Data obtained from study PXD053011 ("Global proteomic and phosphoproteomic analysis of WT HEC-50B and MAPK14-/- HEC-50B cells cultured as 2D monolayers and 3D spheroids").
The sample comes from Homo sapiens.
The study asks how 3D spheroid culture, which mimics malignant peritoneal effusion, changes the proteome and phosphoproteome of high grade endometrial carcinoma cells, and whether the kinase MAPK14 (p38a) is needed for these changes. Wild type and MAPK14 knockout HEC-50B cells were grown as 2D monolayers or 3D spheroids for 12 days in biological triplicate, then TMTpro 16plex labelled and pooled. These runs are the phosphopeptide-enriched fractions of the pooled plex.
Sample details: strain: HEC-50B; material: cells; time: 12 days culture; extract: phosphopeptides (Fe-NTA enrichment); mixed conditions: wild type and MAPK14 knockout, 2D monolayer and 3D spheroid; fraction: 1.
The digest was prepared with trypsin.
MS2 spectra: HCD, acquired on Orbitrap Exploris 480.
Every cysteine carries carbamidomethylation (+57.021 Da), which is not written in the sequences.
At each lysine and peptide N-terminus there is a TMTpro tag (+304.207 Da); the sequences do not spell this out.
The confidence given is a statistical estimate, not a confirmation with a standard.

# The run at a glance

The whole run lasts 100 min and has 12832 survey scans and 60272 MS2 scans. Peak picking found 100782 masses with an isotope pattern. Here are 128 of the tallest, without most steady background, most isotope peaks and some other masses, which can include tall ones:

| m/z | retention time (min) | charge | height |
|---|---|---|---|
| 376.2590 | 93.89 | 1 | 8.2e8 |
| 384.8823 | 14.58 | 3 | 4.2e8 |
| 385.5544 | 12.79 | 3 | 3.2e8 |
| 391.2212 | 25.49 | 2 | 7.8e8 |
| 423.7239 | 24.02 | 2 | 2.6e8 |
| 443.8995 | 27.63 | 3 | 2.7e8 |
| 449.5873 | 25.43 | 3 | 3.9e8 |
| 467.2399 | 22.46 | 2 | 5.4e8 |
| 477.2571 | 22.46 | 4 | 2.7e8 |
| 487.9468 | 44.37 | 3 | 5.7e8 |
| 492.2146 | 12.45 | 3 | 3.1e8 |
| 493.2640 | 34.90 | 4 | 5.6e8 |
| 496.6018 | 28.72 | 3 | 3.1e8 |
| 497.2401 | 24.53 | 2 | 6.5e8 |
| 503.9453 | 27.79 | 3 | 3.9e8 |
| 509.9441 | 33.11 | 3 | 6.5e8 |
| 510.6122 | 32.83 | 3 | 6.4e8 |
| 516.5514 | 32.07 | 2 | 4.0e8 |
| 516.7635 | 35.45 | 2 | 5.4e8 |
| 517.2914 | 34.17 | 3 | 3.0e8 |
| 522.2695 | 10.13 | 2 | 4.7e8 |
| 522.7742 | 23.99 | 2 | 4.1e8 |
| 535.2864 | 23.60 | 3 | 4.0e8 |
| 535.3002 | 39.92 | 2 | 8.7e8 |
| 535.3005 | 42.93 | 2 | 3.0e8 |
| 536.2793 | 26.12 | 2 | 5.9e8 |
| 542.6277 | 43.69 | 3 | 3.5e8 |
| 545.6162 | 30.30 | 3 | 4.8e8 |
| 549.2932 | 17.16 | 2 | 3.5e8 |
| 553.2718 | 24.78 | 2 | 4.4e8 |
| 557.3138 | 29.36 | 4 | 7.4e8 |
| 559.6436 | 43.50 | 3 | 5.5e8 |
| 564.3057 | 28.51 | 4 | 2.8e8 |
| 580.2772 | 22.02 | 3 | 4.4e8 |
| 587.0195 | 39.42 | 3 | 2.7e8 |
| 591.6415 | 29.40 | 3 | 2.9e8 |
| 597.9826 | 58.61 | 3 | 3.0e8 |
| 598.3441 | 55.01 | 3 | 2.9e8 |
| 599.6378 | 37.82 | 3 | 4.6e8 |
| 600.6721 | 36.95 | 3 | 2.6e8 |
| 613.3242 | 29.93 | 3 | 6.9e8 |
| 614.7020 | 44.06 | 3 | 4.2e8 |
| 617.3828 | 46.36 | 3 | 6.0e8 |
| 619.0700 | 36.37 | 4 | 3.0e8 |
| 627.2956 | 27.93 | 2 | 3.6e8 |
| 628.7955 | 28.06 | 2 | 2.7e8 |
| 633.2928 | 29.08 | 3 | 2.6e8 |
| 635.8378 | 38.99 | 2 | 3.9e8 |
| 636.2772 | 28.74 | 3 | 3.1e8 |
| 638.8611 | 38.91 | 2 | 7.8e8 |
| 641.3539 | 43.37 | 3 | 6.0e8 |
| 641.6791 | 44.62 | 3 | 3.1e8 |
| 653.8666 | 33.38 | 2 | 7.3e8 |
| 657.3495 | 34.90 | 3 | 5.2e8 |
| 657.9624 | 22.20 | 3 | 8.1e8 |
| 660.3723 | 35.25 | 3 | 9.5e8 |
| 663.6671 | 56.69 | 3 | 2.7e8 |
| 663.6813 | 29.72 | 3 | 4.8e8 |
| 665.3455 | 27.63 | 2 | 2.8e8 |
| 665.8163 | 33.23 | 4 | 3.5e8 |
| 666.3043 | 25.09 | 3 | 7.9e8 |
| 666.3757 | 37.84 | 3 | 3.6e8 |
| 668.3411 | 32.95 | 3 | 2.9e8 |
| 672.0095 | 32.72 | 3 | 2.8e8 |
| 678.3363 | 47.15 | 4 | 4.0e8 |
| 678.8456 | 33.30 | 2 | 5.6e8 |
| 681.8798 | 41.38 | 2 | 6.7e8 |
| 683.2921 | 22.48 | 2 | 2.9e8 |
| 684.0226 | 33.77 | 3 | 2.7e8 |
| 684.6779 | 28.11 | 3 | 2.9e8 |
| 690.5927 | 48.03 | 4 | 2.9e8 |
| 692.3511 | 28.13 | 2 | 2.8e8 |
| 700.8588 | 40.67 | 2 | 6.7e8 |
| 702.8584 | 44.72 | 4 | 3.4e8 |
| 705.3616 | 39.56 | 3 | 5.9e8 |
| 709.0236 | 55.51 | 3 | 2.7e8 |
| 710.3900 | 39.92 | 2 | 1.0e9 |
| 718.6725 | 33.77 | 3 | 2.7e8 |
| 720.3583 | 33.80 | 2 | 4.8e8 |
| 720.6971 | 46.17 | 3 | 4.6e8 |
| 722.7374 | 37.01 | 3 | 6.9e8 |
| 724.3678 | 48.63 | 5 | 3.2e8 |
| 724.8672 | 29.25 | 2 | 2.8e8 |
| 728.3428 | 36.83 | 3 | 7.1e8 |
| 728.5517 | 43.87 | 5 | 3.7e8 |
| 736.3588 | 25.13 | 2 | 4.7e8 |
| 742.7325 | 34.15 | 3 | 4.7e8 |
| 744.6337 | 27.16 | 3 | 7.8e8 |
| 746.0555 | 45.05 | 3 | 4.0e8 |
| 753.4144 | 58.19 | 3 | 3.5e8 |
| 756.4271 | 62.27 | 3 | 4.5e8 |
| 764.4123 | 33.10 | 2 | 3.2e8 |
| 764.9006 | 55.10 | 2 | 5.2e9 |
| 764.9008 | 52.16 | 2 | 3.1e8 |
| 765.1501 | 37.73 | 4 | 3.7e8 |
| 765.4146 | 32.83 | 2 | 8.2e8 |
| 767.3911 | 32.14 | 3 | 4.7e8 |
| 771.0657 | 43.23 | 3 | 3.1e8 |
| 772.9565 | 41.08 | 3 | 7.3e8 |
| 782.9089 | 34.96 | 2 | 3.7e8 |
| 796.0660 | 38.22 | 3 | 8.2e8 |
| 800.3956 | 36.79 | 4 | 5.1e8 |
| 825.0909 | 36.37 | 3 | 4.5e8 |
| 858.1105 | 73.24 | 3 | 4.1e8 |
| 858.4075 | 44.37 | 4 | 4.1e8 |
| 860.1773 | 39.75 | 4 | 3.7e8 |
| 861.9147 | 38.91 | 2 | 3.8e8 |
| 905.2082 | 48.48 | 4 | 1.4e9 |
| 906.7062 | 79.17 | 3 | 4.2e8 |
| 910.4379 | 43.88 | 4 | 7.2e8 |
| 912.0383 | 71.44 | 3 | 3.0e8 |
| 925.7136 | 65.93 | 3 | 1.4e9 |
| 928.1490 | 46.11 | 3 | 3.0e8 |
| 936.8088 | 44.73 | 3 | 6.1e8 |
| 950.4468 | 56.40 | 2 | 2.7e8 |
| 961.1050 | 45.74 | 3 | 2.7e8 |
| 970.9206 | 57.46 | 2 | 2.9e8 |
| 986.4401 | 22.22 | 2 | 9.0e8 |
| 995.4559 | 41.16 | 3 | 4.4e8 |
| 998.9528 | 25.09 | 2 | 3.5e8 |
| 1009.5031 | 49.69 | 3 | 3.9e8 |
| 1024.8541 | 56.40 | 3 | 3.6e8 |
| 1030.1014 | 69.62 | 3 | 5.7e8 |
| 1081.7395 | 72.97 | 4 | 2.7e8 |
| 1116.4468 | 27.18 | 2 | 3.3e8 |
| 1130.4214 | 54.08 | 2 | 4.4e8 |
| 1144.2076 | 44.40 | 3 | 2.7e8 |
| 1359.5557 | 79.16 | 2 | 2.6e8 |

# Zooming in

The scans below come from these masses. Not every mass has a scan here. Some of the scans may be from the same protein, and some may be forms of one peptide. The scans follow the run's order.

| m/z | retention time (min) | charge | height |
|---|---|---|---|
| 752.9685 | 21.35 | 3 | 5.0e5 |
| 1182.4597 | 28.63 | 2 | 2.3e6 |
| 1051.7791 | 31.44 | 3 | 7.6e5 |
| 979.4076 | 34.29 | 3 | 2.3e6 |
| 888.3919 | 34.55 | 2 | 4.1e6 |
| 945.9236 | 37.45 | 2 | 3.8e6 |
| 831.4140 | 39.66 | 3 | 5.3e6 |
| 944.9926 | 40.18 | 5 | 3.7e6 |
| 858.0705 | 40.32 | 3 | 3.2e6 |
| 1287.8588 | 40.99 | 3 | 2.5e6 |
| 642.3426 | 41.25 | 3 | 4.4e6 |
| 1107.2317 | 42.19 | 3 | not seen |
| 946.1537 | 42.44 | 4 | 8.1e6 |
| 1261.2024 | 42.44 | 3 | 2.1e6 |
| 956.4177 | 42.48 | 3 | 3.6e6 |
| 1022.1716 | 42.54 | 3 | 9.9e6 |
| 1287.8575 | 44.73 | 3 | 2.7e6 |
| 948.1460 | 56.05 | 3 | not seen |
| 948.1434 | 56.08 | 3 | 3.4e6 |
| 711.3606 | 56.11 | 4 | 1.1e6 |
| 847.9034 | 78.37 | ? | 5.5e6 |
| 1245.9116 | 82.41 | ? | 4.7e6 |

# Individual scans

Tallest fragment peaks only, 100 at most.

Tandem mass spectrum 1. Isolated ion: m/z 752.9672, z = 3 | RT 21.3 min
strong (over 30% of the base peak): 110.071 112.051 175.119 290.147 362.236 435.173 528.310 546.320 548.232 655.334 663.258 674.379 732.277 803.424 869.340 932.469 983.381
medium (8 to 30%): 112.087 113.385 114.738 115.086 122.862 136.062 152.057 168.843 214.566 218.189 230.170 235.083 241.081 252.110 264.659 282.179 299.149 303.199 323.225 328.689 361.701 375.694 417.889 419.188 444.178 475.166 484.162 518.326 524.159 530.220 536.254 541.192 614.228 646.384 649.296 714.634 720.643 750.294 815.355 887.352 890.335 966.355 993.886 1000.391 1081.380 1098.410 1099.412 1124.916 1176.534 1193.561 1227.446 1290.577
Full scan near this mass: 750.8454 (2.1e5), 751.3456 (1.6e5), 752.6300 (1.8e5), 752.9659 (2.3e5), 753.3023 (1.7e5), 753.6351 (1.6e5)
Top hit: GPSQEEEDNHS[+79.9663]DEEDR
Est. probability: 0.99
From: Zinc finger CCCH domain-containing protein 18 (ZC3H18, Q86VM9)
Ion assignments: 732.277: y6-H3PO4+, 175.119: y1+, 110.071: immonium H, 546.320: b3+, 548.232: y4+, 362.236: b1+, 674.379: b4+, 290.147: y2+, 869.340: y7-H3PO4+, 528.310: b3-H2O+, 663.258: y5+, 932.469: b6+, 983.381: y8-H3PO4+, 803.424: b5+, 435.173: y7-H3PO4++, 419.188: y3+, 530.220: y4-H2O+, 1290.577: b9+, 1227.446: y10-H3PO4+, 1099.412: y9-H3PO4+ M+1, 484.162: y7++, 1098.410: y9-H3PO4+, 518.326: a3+, 112.087: immonium R-NH3, 1176.534: b8+, 252.110: NH internal, 614.228: y10-H3PO4++, 646.384: a4+

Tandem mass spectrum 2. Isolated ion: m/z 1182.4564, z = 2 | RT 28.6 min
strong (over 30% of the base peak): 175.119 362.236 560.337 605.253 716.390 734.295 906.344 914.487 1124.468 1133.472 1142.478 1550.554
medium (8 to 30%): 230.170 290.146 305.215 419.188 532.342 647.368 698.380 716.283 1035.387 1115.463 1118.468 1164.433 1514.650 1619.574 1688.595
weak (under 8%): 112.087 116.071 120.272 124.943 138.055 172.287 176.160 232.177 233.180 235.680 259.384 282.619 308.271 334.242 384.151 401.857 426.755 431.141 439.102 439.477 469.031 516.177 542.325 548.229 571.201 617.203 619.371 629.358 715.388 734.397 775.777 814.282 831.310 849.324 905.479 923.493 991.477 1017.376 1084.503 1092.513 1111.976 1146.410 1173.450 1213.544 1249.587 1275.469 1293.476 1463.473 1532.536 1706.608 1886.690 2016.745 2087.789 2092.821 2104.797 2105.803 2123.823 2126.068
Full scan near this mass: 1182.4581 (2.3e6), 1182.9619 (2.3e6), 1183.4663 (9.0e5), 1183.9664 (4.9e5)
Top hit: GPTSS[+79.9663]PCEEEGDEGEEDR
Est. probability: 0.99
From: Zinc finger CCCH domain-containing protein 18 (ZC3H18, Q86VM9)
Ion assignments: 734.295: y6+, 716.390: b5-H3PO4+, 1550.554: y13+, 1133.472: p-H3PO4++, 362.236: b1+, 605.253: y5+, 175.119: y1+, 906.344: y8+, 560.337: b3+, 1035.387: y9+, 290.146: y2+, 1164.433: y10+, 419.188: y3+, 716.283: y6-H2O+, 305.215: tag ion, 1619.574: y14-H3PO4+, 647.368: b4+, 532.342: a3+, 629.358: b4-H2O+, 1275.469: y11-H2O+, 1706.608: y15-H3PO4+, 1293.476: y11+, 1532.536: y13-H2O+, 1017.376: y9-H2O+, 849.324: y7+, 1146.410: y10-H2O+, 619.371: a4+, 542.325: b3-H2O+, 334.242: a1+, 112.087: immonium R-NH3, 1173.450: p-H2O++, 831.310: y7-H2O+, 775.777: y13++, 516.177: PCEE internal, 431.141: EEGD internal, 548.229: y4+

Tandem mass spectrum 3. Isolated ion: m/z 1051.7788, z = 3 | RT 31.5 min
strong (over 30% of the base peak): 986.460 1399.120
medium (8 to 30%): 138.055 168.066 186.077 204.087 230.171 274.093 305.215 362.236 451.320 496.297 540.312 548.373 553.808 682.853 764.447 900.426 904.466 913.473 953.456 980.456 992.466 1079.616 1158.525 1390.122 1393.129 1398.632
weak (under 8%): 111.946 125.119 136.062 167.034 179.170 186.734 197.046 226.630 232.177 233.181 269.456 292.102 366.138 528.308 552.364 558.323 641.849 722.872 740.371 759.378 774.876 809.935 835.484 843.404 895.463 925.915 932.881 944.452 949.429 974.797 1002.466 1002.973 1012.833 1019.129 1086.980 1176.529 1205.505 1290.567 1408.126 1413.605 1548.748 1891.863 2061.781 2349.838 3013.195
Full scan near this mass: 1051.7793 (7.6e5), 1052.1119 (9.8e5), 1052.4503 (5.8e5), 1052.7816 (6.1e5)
Top hit: GPS[+79.9663]QEEEDNHS[+79.9663]DEEDRASEPK
Est. probability: 0.99
From: Zinc finger CCCH domain-containing protein 18 (ZC3H18, Q86VM9)
Ion assignments: 548.373: y2+, 900.426: y13-H3PO4++, 682.853: y9++, 362.236: b1+, 496.297: y6++, 1158.525: b8-H3PO4+, 451.320: y1+, 764.447: y4+, 305.215: tag ion, 553.808: y7++, 843.404: y12-H3PO4++, 835.484: y5+, 740.371: y10++, 1548.748: y11-H3PO4+, 774.876: y11-H3PO4++, 528.308: b3-H3PO4+, 1086.980: y16-H3PO4++

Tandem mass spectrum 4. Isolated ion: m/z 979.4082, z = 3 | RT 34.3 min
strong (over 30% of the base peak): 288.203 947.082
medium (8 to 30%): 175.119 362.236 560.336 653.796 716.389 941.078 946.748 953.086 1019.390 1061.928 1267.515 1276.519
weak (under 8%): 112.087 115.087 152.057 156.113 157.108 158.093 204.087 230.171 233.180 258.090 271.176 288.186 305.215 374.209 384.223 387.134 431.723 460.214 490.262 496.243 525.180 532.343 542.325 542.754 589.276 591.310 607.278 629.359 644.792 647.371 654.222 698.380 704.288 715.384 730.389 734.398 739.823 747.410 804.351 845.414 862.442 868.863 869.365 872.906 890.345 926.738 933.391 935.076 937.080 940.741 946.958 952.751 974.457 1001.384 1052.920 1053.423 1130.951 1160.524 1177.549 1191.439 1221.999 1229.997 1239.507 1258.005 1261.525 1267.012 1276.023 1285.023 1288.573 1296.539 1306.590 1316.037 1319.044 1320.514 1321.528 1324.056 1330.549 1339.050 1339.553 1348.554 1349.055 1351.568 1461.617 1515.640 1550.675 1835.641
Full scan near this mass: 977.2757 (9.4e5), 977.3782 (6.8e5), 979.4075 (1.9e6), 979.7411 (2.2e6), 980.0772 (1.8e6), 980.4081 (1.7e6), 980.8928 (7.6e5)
Against scan 2, the neutral mass is about 572.30 Da heavier. The peaks in common include scan 2's b1+, b3+, b4+ and y1+. Shifted by that mass, divided by the ion's charge: that scan's y2+ to 862.442 (y7+ here), y5+ to 1177.549 (y10+ here), y6+ to 1306.590 (y11+ here), y13++ to 1061.928 (y18++ here).
Top hit: GPTSS[+79.9663]PCEEEGDEGEEDRTSDLR
Est. probability: 0.98
From: Zinc finger CCCH domain-containing protein 18 (ZC3H18, Q86VM9)
Ion assignments: 288.203: y2+, 947.082: p-H3PO4+++ M+1, 716.389: b5-H3PO4+, 175.119: y1+, 946.748: p-H3PO4+++, 560.336: b3+, 1061.928: y18++, 653.796: y11++, 362.236: b1+, 747.410: y6+, 460.214: DRTS internal, 374.209: y6++, 589.276: y10++, 591.310: y5+, 271.176: y2-NH3+, 1306.590: y11+, 305.215: tag ion, 1276.023: b21-H3PO4++, 1177.549: y10+, 1053.423: y18-H2O++ M+1, 532.343: a3+, 730.389: y6-NH3+, 647.371: b4+, 739.823: y13++, 490.262: y4+, 1288.573: y11-H2O+, 644.792: y11-H2O++, 112.087: immonium R-NH3, 869.365: y15++ M+1, 974.457: y8-NH3+, 158.093: y1-NH3+, 496.243: y8++, 1461.617: y13-NH3+, 431.723: y7++, 1160.524: y10-NH3+, 933.391: y16++, 868.863: y15++, 629.359: b4-H2O+, 845.414: y7-NH3+, 258.090: PC internal, 387.134: PCE internal, 862.442: y7+, 542.325: b3-H2O+, 1052.920: y18-H2O++, 157.108: y1-H2O+

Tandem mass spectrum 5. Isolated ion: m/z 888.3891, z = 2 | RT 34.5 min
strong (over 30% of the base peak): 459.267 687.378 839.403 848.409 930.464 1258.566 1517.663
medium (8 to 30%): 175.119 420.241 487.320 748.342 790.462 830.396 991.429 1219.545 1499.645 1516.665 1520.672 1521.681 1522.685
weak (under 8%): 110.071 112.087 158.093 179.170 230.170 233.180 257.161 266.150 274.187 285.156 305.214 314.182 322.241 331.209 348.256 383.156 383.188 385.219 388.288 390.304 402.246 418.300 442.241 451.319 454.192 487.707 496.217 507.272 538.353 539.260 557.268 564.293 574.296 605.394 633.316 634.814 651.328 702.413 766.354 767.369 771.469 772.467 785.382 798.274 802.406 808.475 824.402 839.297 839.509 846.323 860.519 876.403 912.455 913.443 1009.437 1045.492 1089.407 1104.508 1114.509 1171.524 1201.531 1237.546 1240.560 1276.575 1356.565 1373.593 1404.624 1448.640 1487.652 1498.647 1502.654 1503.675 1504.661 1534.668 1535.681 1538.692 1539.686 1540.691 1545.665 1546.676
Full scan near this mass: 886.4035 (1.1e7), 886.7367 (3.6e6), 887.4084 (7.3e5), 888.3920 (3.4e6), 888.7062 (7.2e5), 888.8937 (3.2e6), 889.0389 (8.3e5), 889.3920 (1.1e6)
Top hit: DSGS[+79.9663]DQDLDGAGVR
Est. probability: 0.99
From: Zinc finger CCCH domain-containing protein 18 (ZC3H18, Q86VM9)
Ion assignments: 459.267: y5+, 839.403: p-H3PO4++, 687.378: y7+, 930.464: y9+, 1258.566: y13-H3PO4+, 420.241: b1+, 175.119: y1+, 991.429: b7-H3PO4+, 748.342: b5-H3PO4+, 1219.545: b9-H3PO4+, 633.316: b4-H3PO4+, 305.214: tag ion, 574.296: y6+, 1045.492: y10+, 912.455: y9-H2O+, 913.443: y9-NH3+, 1171.524: y12-H3PO4+, 564.293: b3+, 1114.509: y11-H3PO4+, 802.406: y8+, 331.209: y3+, 158.093: y1-NH3+, 257.161: y2-NH3+, 507.272: b2+, 557.268: y6-NH3+, 314.182: y3-NH3+, 1089.407: b7+, 402.246: y4+, 876.403: b6-H3PO4+, 1404.624: b12-H3PO4+, 442.241: y5-NH3+, 112.087: immonium R-NH3, 846.323: b5+, 785.382: y8-NH3+, 385.219: y4-NH3+, 285.156: GAGV internal, 1104.508: b8-H3PO4+, 274.187: y2+

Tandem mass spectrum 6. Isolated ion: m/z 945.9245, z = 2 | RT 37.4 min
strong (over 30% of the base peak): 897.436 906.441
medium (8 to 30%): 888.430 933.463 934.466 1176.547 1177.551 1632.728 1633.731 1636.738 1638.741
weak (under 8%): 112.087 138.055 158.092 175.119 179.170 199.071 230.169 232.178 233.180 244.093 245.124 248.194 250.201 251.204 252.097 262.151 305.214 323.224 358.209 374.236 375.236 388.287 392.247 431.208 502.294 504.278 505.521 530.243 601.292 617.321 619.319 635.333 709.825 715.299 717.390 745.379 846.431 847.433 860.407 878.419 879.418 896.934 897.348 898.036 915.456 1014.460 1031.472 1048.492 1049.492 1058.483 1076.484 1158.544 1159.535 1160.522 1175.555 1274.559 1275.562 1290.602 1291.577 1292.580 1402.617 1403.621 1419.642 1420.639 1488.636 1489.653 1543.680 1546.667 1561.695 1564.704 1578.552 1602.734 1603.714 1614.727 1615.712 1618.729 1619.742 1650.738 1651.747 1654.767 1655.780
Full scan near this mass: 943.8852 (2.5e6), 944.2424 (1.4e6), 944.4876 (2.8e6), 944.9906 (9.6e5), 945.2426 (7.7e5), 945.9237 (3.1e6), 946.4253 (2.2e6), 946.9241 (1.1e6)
Top hit: S[+79.9663]QDQDSEVNELSR
Est. probability: 0.99
From: Zinc finger CCCH domain-containing protein 18 (ZC3H18, Q86VM9)
Ion assignments: 934.466: y8+ M+1, 933.463: y8+, 1177.551: y10+ M+1, 1176.547: y10+, 175.119: y1+, 375.236: y3+, 617.321: b3-H3PO4+, 896.934: p-H3PO4++, 860.407: b5-H3PO4+, 717.390: y6+, 305.214: tag ion, 1420.639: y12+ M+1, 502.294: b2-H3PO4+, 1076.484: b7-H3PO4+, 1048.492: y9+, 1419.642: y12+, 262.151: y2+, 1291.577: y11+, 245.124: y2-NH3+, 915.456: y8-H2O+, 1031.472: y9-NH3+, 1158.544: y10-H2O+, 358.209: y3-NH3+, 504.278: y4+, 112.087: immonium R-NH3, 745.379: b4-H3PO4+, 715.299: b3+, 847.433: y7+ M+1, 1275.562: y11-NH3+ M+1, 158.092: y1-NH3+, 846.431: y7+, 1274.559: y11-NH3+, 601.292: y5-NH3+, 1402.617: y12-NH3+, 1175.555: b8-H3PO4+

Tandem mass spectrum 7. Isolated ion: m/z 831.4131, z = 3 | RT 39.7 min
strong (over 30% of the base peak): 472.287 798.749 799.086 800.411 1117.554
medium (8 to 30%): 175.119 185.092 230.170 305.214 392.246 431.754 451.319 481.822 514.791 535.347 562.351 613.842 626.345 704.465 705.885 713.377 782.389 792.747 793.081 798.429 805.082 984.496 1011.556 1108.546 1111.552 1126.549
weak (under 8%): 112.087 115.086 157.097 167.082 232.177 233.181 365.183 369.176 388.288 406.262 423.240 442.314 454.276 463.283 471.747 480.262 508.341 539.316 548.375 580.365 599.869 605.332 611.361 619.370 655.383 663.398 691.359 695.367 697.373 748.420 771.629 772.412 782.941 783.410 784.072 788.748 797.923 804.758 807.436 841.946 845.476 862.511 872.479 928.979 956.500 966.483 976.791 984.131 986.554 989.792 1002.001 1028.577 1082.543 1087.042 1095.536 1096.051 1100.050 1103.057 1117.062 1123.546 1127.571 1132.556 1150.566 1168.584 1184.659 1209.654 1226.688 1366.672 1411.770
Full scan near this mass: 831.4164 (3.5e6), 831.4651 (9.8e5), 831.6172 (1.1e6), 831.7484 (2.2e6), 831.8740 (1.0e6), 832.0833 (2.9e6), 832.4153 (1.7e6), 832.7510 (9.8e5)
Top hit: SFSSSPSPSPTPS[+79.9663]PHRPSIR
Est. probability: 0.99
From: Zinc finger CCCH domain-containing protein 18 (ZC3H18, Q86VM9)
Ion assignments: 799.086: p-H3PO4+++ M+1, 798.749: p-H3PO4+++, 472.287: y4+, 800.411: b5+, 431.754: y7++, 175.119: y1+, 514.791: y9-H3PO4++, 984.496: b7+, 713.377: b4+, 305.214: tag ion, 705.885: y13-H3PO4++, 392.246: b1+, 613.842: y11-H3PO4++, 626.345: b3+, 1126.549: y9+, 185.092: SP internal, 798.429: y15-H3PO4++ M+1, 1108.546: y9-H2O+, 1028.577: y9-H3PO4+, 772.412: a5+, 797.923: y15-H3PO4++, 1168.584: b9+, 539.316: b2+, 956.500: a7+, 167.082: SP-H2O internal, 695.367: b4-H2O+, 423.240: y7-NH3++, 966.483: b7-H2O+, 112.087: immonium R-NH3, 611.361: y5-NH3+, 845.476: y7-NH3+, 157.097: SP-CO internal, 1366.672: b11+, 1150.566: b9-H2O+, 748.420: y6-NH3+, 369.176: SPSP internal, 1002.001: y19-H3PO4++, 454.276: y4-H2O+

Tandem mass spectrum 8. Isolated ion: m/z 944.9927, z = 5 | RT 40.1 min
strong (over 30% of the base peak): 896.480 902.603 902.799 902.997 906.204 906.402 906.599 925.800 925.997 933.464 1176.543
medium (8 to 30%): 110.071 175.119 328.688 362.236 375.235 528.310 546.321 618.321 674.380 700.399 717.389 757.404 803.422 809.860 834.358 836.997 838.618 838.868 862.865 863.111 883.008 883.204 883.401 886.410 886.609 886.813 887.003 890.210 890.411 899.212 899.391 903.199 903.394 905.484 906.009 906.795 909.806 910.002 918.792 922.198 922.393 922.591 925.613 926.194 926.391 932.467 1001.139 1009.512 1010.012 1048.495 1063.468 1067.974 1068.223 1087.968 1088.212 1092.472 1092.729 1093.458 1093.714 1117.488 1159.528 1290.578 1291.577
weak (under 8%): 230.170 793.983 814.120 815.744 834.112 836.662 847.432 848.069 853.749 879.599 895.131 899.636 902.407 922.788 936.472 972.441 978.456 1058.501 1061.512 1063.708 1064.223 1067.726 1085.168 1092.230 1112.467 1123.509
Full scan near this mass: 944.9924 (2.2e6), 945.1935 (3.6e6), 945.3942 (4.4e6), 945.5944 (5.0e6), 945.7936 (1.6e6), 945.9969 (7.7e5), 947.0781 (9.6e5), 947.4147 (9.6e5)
Against scan 1, this peptide measures about 2464.05 Da heavier. The peaks in common include scan 1's b1+, b3+, b4+, b5+, b6+, b8+, b9+ and y1+.
Top hit: GPSQEEEDNHS[+79.9663]DEEDRAS[+79.9663]EPKS[+79.9663]QDQDSEVNELSR
Est. probability: 0.80
From: Zinc finger CCCH domain-containing protein 18 (ZC3H18, Q86VM9), if the peptide is right
Ion assignments: 933.464: y8+, 1176.543: b8+, 1010.012: y15-H3PO4++ M+1, 674.380: b4+, 803.422: b5+, 362.236: b1+, 546.321: b3+, 1009.512: y15-H3PO4++, 110.071: immonium H, 1291.577: y11+, 932.467: b6+, 717.389: y6+, 618.321: y5+, 175.119: y1+, 1290.578: b9+, 528.310: b3-H2O+, 1048.495: y9+, 375.235: y3+, 1061.512: b7+, 1058.501: y15++

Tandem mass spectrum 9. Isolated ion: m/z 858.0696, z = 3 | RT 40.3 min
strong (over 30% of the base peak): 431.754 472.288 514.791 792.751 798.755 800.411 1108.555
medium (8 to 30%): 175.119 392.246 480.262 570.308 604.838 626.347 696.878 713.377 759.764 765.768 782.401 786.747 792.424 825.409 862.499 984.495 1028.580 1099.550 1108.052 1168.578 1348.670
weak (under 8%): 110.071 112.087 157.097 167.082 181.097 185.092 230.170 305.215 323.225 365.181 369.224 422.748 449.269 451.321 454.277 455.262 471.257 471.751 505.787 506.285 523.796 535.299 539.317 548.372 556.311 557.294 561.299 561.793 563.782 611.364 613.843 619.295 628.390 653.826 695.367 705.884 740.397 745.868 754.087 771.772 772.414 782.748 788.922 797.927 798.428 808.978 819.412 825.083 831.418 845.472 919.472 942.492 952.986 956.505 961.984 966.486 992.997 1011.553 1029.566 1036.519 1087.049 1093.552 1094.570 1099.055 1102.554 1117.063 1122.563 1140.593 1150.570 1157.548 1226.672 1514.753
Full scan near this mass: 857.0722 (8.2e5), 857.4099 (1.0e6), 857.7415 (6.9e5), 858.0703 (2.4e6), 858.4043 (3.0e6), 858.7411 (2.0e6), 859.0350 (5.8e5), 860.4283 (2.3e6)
Compared with scan 7, the neutral mass is about 79.97 Da heavier. Recurring here: that scan's b2+, b3+, b4+, b5+, b7+, y1+, y4+ and y7++.
Top hit: SFSSSPSPS[+79.9663]PTPS[+79.9663]PHRPSIR
Est. probability: 0.75
Other contenders: SFSSSPSPSPT[+79.9663]PS[+79.9663]PHRPSIR (0.20)
From: Zinc finger CCCH domain-containing protein 18 (ZC3H18, Q86VM9)
Ion assignments (first sequence): 514.791: y9-H3PO4++, 472.288: y4+, 431.754: y7++, 800.411: b5+, 984.495: b7+, 175.119: y1+, 825.409: p-H3PO4+++, 713.377: b4+, 782.401: b5-H2O+, 1348.670: b11-H3PO4+, 392.246: b1+, 626.347: b3+, 862.499: y7+, 1028.580: y9-H3PO4+, 613.843: y11-H3PO4++, 539.317: b2+, 1150.570: b9-H3PO4+, 956.505: a7+, 772.414: a5+, 966.486: b7-H2O+, 653.826: y11-H2O++, 112.087: immonium R-NH3, 695.367: b4-H2O+, 422.748: y7-H2O++, 845.472: y7-NH3+, 185.092: SP internal, 305.215: tag ion, 454.277: y4-H2O+, 563.782: y9++, 455.262: y4-NH3+, 157.097: SP-CO internal, 628.390: y5+, 110.071: immonium H, 611.364: y5-NH3+, 167.082: SP-H2O internal, 745.868: y13-H3PO4++, 1226.672: y11-H3PO4+

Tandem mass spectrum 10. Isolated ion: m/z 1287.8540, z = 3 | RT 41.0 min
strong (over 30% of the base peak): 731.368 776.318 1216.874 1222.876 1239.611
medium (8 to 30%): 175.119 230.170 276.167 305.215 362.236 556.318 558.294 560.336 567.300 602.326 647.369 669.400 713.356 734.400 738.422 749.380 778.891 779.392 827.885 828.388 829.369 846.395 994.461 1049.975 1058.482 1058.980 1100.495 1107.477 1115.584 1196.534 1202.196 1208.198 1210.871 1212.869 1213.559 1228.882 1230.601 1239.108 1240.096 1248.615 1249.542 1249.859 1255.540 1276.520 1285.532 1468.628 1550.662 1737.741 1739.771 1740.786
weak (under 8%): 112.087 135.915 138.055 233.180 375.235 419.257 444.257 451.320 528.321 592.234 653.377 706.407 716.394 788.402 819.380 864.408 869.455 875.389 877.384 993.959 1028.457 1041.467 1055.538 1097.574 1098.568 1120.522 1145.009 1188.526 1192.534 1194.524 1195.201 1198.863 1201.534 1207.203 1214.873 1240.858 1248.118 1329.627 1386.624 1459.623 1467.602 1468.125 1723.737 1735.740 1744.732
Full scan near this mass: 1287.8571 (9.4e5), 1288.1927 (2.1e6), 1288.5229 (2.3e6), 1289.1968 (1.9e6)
Against scan 4, this peptide measures about 925.34 Da heavier. The peaks in common include scan 4's b1+, b3+, b4+ and y1+. Shifted by that mass: that scan's y2+ to 1213.559 (y10+ here).
Top hit: GPTSSPCEEEGDEGEEDRTS[+79.9663]DLRDEASS[+79.9663]VTR
Est. probability: 0.50
Other contenders: GPTSSPCEEEGDEGEEDRT[+79.9663]SDLRDEASS[+79.9663]VTR (0.35); GPTSSPCEEEGDEGEEDRTS[+79.9663]DLRDEAS[+79.9663]SVTR (0.05)
From: Zinc finger CCCH domain-containing protein 18 (ZC3H18, Q86VM9)
Ion assignments (first sequence): 731.368: y7-H3PO4+, 362.236: b1+, 175.119: y1+, 734.400: b5+, 1550.662: b12+, 828.388: y14-H3PO4++ M+1, 647.369: b4+, 1230.601: y11-H3PO4+, 1115.584: y10-H3PO4+, 1468.628: b24-H3PO4++ M+1, 1213.559: y10+, 560.336: b3+, 827.885: y14-H3PO4++, 276.167: y2+, 846.395: y8-H3PO4+, 1107.477: y19-H3PO4++, 305.215: tag ion, 1196.534: y10-NH3+, 602.326: y6-H3PO4+, 558.294: y10-H3PO4++, 716.394: b5-H2O+, 706.407: a5+, 1120.522: b8+, 1468.125: b24-H3PO4++, 112.087: immonium R-NH3, 375.235: y3+, 444.257: y4-H3PO4+

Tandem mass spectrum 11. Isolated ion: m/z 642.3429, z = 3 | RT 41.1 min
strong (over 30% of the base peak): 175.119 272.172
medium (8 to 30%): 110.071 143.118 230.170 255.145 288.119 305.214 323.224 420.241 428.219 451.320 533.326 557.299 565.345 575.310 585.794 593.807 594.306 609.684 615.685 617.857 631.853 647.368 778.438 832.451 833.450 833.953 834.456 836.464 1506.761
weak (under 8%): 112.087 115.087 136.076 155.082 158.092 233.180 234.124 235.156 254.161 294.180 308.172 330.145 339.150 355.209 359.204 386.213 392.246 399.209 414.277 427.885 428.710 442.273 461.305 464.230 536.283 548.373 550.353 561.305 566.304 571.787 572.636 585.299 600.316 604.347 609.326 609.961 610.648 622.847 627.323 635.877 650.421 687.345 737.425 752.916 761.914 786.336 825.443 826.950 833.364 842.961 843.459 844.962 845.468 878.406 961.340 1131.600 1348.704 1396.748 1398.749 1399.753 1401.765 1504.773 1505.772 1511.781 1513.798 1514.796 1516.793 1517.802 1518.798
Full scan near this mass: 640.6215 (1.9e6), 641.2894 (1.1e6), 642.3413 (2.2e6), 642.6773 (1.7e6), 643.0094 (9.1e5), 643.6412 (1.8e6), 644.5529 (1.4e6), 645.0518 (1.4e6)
Top hit: DLNQY[+79.9663]RADIK with an M+1 precursor
Est. probability: 0.30
From: Transferrin receptor protein 1 (TFRC, P02786), if the peptide is right
Ion assignments: 420.241: b1+, 647.368: b3+, 533.326: b2+, 305.214: tag ion, 451.320: y1+, 392.246: a1+, 1505.772: y9+ M+1, 112.087: immonium R-NH3, 1504.773: y9+, 136.076: immonium Y, 687.345: y8-H2O++

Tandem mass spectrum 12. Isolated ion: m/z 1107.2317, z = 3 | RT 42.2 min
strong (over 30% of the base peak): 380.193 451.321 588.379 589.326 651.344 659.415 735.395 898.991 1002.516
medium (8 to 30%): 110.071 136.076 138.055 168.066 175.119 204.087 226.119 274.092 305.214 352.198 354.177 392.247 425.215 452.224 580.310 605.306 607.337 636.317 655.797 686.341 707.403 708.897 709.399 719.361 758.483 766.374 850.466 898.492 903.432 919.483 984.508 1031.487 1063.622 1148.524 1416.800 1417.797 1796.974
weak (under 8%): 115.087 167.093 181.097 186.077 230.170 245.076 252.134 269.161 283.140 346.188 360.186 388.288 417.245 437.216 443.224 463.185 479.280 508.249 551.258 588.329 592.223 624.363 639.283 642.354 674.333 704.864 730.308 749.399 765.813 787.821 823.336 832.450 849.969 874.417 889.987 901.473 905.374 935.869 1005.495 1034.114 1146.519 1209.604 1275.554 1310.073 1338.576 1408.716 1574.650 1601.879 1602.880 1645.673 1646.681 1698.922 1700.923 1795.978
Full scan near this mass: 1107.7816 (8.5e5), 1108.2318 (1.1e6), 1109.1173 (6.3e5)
Top hit: SSQQPST[+79.9663]PQQAPPGQPQQGTFVAHK
Est. probability: 0.95
Other contenders: SSQQPS[+79.9663]TPQQAPPGQPQQGTFVAHK (0.05)
From: Zinc finger CCCH domain-containing protein 18 (ZC3H18, Q86VM9)
Ion assignments (first sequence): 735.395: b4+, 898.991: y14++ M+1, 589.326: b3-H2O+, 1002.516: b7-H3PO4+, 588.379: y2+, 380.193: PPGQ internal, 659.415: y3+, 451.321: y1+, 110.071: immonium H, 898.492: y14++, 607.337: b3+, 1417.797: y10+ M+1, 1416.800: y10+, 709.399: y10++ M+1, 708.897: y10++, 354.177: QQP internal, 707.403: a4+, 305.214: tag ion, 850.466: y13++ M+1, 919.483: b6+, 1063.622: y7+, 1796.974: y14+ M+1, 392.247: b1+, 425.215: PQQA internal, 758.483: y4+, 605.306: PPGQPQ internal, 849.969: y13++, 1602.880: y12+ M+1, 1698.922: y13+, 508.249: PGQPQ internal, 1795.978: y14+, 252.134: PPG internal, 832.450: b5+, 901.473: b6-H2O+, 889.987: y14-NH3++, 479.280: b2+, 283.140: PGQ internal, 1601.879: y12+

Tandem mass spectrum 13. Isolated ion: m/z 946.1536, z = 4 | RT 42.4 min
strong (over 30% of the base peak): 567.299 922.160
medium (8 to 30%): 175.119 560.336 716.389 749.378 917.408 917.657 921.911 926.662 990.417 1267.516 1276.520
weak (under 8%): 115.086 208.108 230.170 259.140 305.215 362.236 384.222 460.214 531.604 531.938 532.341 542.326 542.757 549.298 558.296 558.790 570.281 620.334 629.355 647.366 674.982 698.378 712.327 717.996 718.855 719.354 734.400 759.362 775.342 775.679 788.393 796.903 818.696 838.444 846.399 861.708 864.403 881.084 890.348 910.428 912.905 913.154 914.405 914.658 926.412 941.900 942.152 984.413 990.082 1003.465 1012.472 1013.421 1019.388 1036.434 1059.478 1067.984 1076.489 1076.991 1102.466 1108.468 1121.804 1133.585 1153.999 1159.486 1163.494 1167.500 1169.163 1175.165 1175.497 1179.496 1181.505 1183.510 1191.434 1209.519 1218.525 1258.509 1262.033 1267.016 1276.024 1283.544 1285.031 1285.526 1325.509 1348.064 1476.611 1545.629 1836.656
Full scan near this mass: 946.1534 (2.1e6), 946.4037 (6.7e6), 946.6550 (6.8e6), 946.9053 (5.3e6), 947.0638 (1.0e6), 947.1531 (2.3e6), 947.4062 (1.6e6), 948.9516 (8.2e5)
Compared with scan 4, the neutral mass is about 845.38 Da heavier. Recurring here: that scan's b1+, b3+, b4+ and y1+. Shifted by that mass, divided by the ion's charge: scan 4's y2+ to 1133.585 (y10+ here), y6++ to 796.903 (y14++ here), y11++ to 1076.489 (y19++ here).
Top hit: GPTSS[+79.9663]PCEEEGDEGEEDRTSDLRDEASSVTR
Est. probability: 0.95
From: Zinc finger CCCH domain-containing protein 18 (ZC3H18, Q86VM9)
Ion assignments: 567.299: y10++, 716.389: b5-H3PO4+, 560.336: b3+, 175.119: y1+, 749.378: y7+, 1276.520: b21-H3PO4++ M+1, 362.236: b1+, 717.996: y19+++, 864.403: y8+, 531.938: y14+++ M+1, 620.334: y6+, 531.604: y14+++, 1076.991: y19++ M+1, 1067.984: y19-NH3++, 1276.024: b21-H3PO4++, 796.903: y14++, 775.679: y21+++ M+1, 990.082: y26+++, 942.152: p-NH3++++ M+1, 1153.999: y21-NH3++, 674.982: y18+++, 788.393: y14-NH3++, 647.366: b4+, 1076.489: y19++, 558.790: y10-NH3++, 846.399: y8-H2O+, 558.296: y10-H2O++, 259.140: y2-NH3+, 460.214: DRTS internal, 532.341: a3+, 941.900: p-NH3++++, 305.215: tag ion, 719.354: y13++ M+1, 775.342: y21+++, 1133.585: y10+, 910.428: y16-NH3++, 549.298: y5+, 629.355: b4-H2O+, 718.855: y13++, 542.326: b3-H2O+

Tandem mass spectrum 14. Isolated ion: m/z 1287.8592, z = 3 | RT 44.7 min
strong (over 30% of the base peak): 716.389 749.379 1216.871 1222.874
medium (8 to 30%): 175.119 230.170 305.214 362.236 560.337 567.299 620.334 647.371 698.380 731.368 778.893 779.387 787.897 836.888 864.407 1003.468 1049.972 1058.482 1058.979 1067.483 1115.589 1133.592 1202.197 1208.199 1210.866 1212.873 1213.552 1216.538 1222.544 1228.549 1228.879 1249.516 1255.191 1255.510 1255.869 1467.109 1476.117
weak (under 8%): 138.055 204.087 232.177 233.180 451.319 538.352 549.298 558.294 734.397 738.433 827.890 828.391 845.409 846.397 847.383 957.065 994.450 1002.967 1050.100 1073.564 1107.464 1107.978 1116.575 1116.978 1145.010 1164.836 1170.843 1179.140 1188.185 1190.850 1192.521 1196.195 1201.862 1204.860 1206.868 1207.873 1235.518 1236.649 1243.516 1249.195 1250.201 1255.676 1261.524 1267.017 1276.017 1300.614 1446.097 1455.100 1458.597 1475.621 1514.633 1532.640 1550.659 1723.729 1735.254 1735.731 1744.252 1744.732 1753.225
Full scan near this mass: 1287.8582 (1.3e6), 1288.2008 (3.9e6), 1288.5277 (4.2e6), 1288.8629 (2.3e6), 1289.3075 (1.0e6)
Compared with scan 13, the neutral mass is about 79.97 Da heavier. Recurring here: scan 13's b4+, y1+, y5+, y6+, y7+, y8+, y10+ and y10++. Moved by the same mass, divided by the ion's charge: scan 13's y14++ to 836.888.
Top hit: GPTSS[+79.9663]PCEEEGDEGEEDRTS[+79.9663]DLRDEASSVTR
Est. probability: 0.60
Other contenders: GPTSS[+79.9663]PCEEEGDEGEEDRT[+79.9663]SDLRDEASSVTR (0.35)
From: Zinc finger CCCH domain-containing protein 18 (ZC3H18, Q86VM9)
Ion assignments (first sequence): 716.389: b5-H3PO4+, 749.379: y7+, 567.299: y10++, 362.236: b1+, 731.368: y7-H2O+, 1133.592: y10+, 787.897: y14-H3PO4++, 175.119: y1+, 560.337: b3+, 1067.483: y19-H3PO4++, 620.334: y6+, 1476.117: y26-H3PO4++ M+1, 836.888: y14++, 864.407: y8+, 647.371: b4+, 1255.191: p-H3PO4+++, 1003.468: y18-H3PO4++ M+1, 305.214: tag ion, 1115.589: y10-H2O+, 1116.575: y10-NH3+, 1267.017: y22++, 1532.640: b12-H3PO4+, 558.294: y10-H2O++, 845.409: y15-H3PO4++, 847.383: y8-NH3+, 846.397: y8-H2O+, 1002.967: y18-H3PO4++, 1475.621: y26-H3PO4++, 549.298: y5+, 1107.464: y19-H2O++

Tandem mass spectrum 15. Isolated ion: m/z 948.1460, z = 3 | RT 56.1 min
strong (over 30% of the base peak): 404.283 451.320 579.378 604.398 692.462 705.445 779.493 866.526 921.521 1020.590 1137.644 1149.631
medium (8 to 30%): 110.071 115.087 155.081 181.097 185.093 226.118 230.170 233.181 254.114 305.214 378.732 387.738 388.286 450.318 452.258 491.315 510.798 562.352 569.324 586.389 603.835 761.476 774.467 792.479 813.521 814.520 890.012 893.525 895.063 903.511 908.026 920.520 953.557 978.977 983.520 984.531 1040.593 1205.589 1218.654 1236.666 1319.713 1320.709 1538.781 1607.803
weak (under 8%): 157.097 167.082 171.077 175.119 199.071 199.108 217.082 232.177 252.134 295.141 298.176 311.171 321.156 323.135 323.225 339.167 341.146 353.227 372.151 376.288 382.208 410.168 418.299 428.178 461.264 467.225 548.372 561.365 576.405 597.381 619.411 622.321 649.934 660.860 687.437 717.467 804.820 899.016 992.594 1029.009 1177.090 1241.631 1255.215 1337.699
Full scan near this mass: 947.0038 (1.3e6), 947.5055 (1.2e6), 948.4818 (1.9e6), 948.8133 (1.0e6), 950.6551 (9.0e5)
Top hit: VSITSEVESTSNS[+79.9663]PSSSSLQK
Est. probability: 0.98
From: Copper-transporting ATPase 1 (ATP7A, Q04656)
Ion assignments: 451.320: y1+, 921.521: b6+, 579.378: y2+, 1149.631: b8+, 1020.590: b7+, 779.493: y4+, 604.398: b3+, 866.526: y5+, 692.462: y3+, 404.283: b1+, 705.445: b4+, 1137.644: y8+, 953.557: y6+, 792.479: b5+, 562.352: y2-NH3+, 305.214: tag ion, 491.315: b2+, 1040.593: y7+, 774.467: b5-H2O+, 569.324: y8++, 1236.666: b9+, 603.835: y9-H3PO4++, 903.511: b6-H2O+, 1538.781: b12+, 1218.654: b9-H2O+, 893.525: a6+, 1320.709: y10-H3PO4+, 1607.803: b13-H3PO4+, 586.389: b3-H2O+, 185.093: PS internal, 992.594: a7+, 199.071: SE-H2O internal, 376.288: a1+, 561.365: y2-H2O+, 157.097: PS-CO internal, 217.082: SE internal, 660.860: y10-H3PO4++, 167.082: PS-H2O internal, 576.405: a3+, 687.437: b4-H2O+, 1337.699: b10+

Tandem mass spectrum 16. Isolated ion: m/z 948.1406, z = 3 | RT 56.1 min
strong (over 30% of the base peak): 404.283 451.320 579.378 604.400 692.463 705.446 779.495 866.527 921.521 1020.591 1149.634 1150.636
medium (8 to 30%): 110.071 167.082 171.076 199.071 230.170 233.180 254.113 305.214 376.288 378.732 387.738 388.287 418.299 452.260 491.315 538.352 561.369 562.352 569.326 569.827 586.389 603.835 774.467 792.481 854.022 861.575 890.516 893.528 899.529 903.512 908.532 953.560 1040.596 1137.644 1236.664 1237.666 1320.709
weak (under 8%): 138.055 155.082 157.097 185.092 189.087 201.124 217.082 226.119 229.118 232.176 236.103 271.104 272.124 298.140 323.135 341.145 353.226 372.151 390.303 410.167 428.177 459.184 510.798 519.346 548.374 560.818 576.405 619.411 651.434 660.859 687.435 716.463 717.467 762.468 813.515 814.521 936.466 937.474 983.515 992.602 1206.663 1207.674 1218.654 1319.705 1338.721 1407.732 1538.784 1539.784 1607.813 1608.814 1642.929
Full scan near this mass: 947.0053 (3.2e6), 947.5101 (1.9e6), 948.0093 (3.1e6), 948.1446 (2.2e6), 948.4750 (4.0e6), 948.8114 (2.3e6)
Same precursor as scan 15 and at about the same time. The peaks in common include that scan's y2+, y3+, y4+, y5+, y6+, y7+, y8+ and y8++.
Top hit: VSITSEVESTSNS[+79.9663]PSSSSLQK
Est. probability: 0.90
From: Copper-transporting ATPase 1 (ATP7A, Q04656)
Ion assignments: 451.320: y1+, 921.521: b6+, 579.378: y2+, 1020.591: b7+, 1150.636: b8+ M+1, 692.463: y3+, 779.495: y4+, 604.400: b3+, 705.446: b4+, 1149.634: b8+, 866.527: y5+, 404.283: b1+, 1137.644: y8+, 305.214: tag ion, 491.315: b2+, 953.560: y6+, 562.352: y2-NH3+, 792.481: b5+, 254.113: PSS-H2O internal, 774.467: b5-H2O+, 569.827: y8++ M+1, 903.512: b6-H2O+, 1320.709: y10-H3PO4+, 1237.666: b9+ M+1, 1040.596: y7+, 1236.664: b9+, 569.326: y8++, 603.835: y9-H3PO4++, 893.528: a6+, 167.082: PS-H2O internal, 586.389: b3-H2O+, 171.076: TS-H2O internal, 561.369: y2-H2O+, 376.288: a1+, 199.071: SE-H2O internal, 1319.705: b10-H2O+, 1207.674: y9-H3PO4+ M+1, 1608.814: b13-H3PO4+ M+1, 185.092: PS internal, 1539.784: b12+ M+1, 1218.654: b9-H2O+, 1206.663: y9-H3PO4+, 217.082: SE internal, 229.118: EV internal, 576.405: a3+, 1407.732: y11-H3PO4+, 660.859: y10-H3PO4++, 1607.813: b13-H3PO4+, 189.087: TS internal, 157.097: PS-CO internal, 687.435: b4-H2O+, 992.602: a7+, 762.468: y4-NH3+, 560.818: y8-NH3++, 201.124: SI internal, 1538.784: b12+, 272.124: PSS internal

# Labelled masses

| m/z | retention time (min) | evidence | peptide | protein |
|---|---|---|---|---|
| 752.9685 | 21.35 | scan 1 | GPSQEEEDNHS[+79.9663]DEEDR | ZC3H18 |
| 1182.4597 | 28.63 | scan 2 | GPTSS[+79.9663]PCEEEGDEGEEDR | ZC3H18 |
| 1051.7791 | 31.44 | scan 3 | GPS[+79.9663]QEEEDNHS[+79.9663]DEEDRASEPK | ZC3H18 |
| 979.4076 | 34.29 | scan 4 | GPTSS[+79.9663]PCEEEGDEGEEDRTSDLR | ZC3H18 |
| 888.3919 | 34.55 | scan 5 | DSGS[+79.9663]DQDLDGAGVR | ZC3H18 |
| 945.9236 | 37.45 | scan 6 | S[+79.9663]QDQDSEVNELSR | ZC3H18 |
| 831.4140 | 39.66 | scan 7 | SFSSSPSPSPTPS[+79.9663]PHRPSIR | ZC3H18 |
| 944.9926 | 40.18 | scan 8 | GPSQEEEDNHS[+79.9663]DEEDRAS[+79.9663]EPKS[+79.9663]QDQDSEVNELSR (uncertain) | ZC3H18, if the peptide is right |
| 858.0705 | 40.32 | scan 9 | SFSSSPSPS[+79.9663]PTPS[+79.9663]PHRPSIR (site uncertain) | ZC3H18 |
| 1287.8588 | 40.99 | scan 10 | GPTSSPCEEEGDEGEEDRTS[+79.9663]DLRDEASS[+79.9663]VTR (site uncertain) | ZC3H18 |
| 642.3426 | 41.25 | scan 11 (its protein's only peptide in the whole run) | DLNQY[+79.9663]RADIK with an M+1 precursor (only a guess) | TFRC, if the peptide is right (rests on one peptide) |
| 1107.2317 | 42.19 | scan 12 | SSQQPST[+79.9663]PQQAPPGQPQQGTFVAHK (site uncertain) | ZC3H18 |
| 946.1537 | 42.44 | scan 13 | GPTSS[+79.9663]PCEEEGDEGEEDRTSDLRDEASSVTR | ZC3H18 |
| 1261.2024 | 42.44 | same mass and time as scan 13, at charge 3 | GPTSS[+79.9663]PCEEEGDEGEEDRTSDLRDEASSVTR | ZC3H18 |
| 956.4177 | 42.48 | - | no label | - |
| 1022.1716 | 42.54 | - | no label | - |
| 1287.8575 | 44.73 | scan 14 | GPTSS[+79.9663]PCEEEGDEGEEDRTS[+79.9663]DLRDEASSVTR (site uncertain) | ZC3H18 |
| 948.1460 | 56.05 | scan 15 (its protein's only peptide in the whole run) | VSITSEVESTSNS[+79.9663]PSSSSLQK | ATP7A (rests on one peptide) |
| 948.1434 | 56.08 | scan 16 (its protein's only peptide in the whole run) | VSITSEVESTSNS[+79.9663]PSSSSLQK | ATP7A (rests on one peptide) |
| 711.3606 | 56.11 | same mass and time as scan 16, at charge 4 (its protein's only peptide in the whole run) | VSITSEVESTSNS[+79.9663]PSSSSLQK | ATP7A (rests on one peptide) |
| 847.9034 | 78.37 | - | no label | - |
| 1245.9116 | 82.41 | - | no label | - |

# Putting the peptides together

- Scans 1, 2, 3, 4, 5, 6, 7, 9, 10, 12, 13 and 14: 9 peptides of Zinc finger CCCH domain-containing protein 18 (ZC3H18, Q86VM9). These scans cover residues 31-44, 57-121, 601-620 and 790-814 of its 953 residues. Scan 8 may belong here too.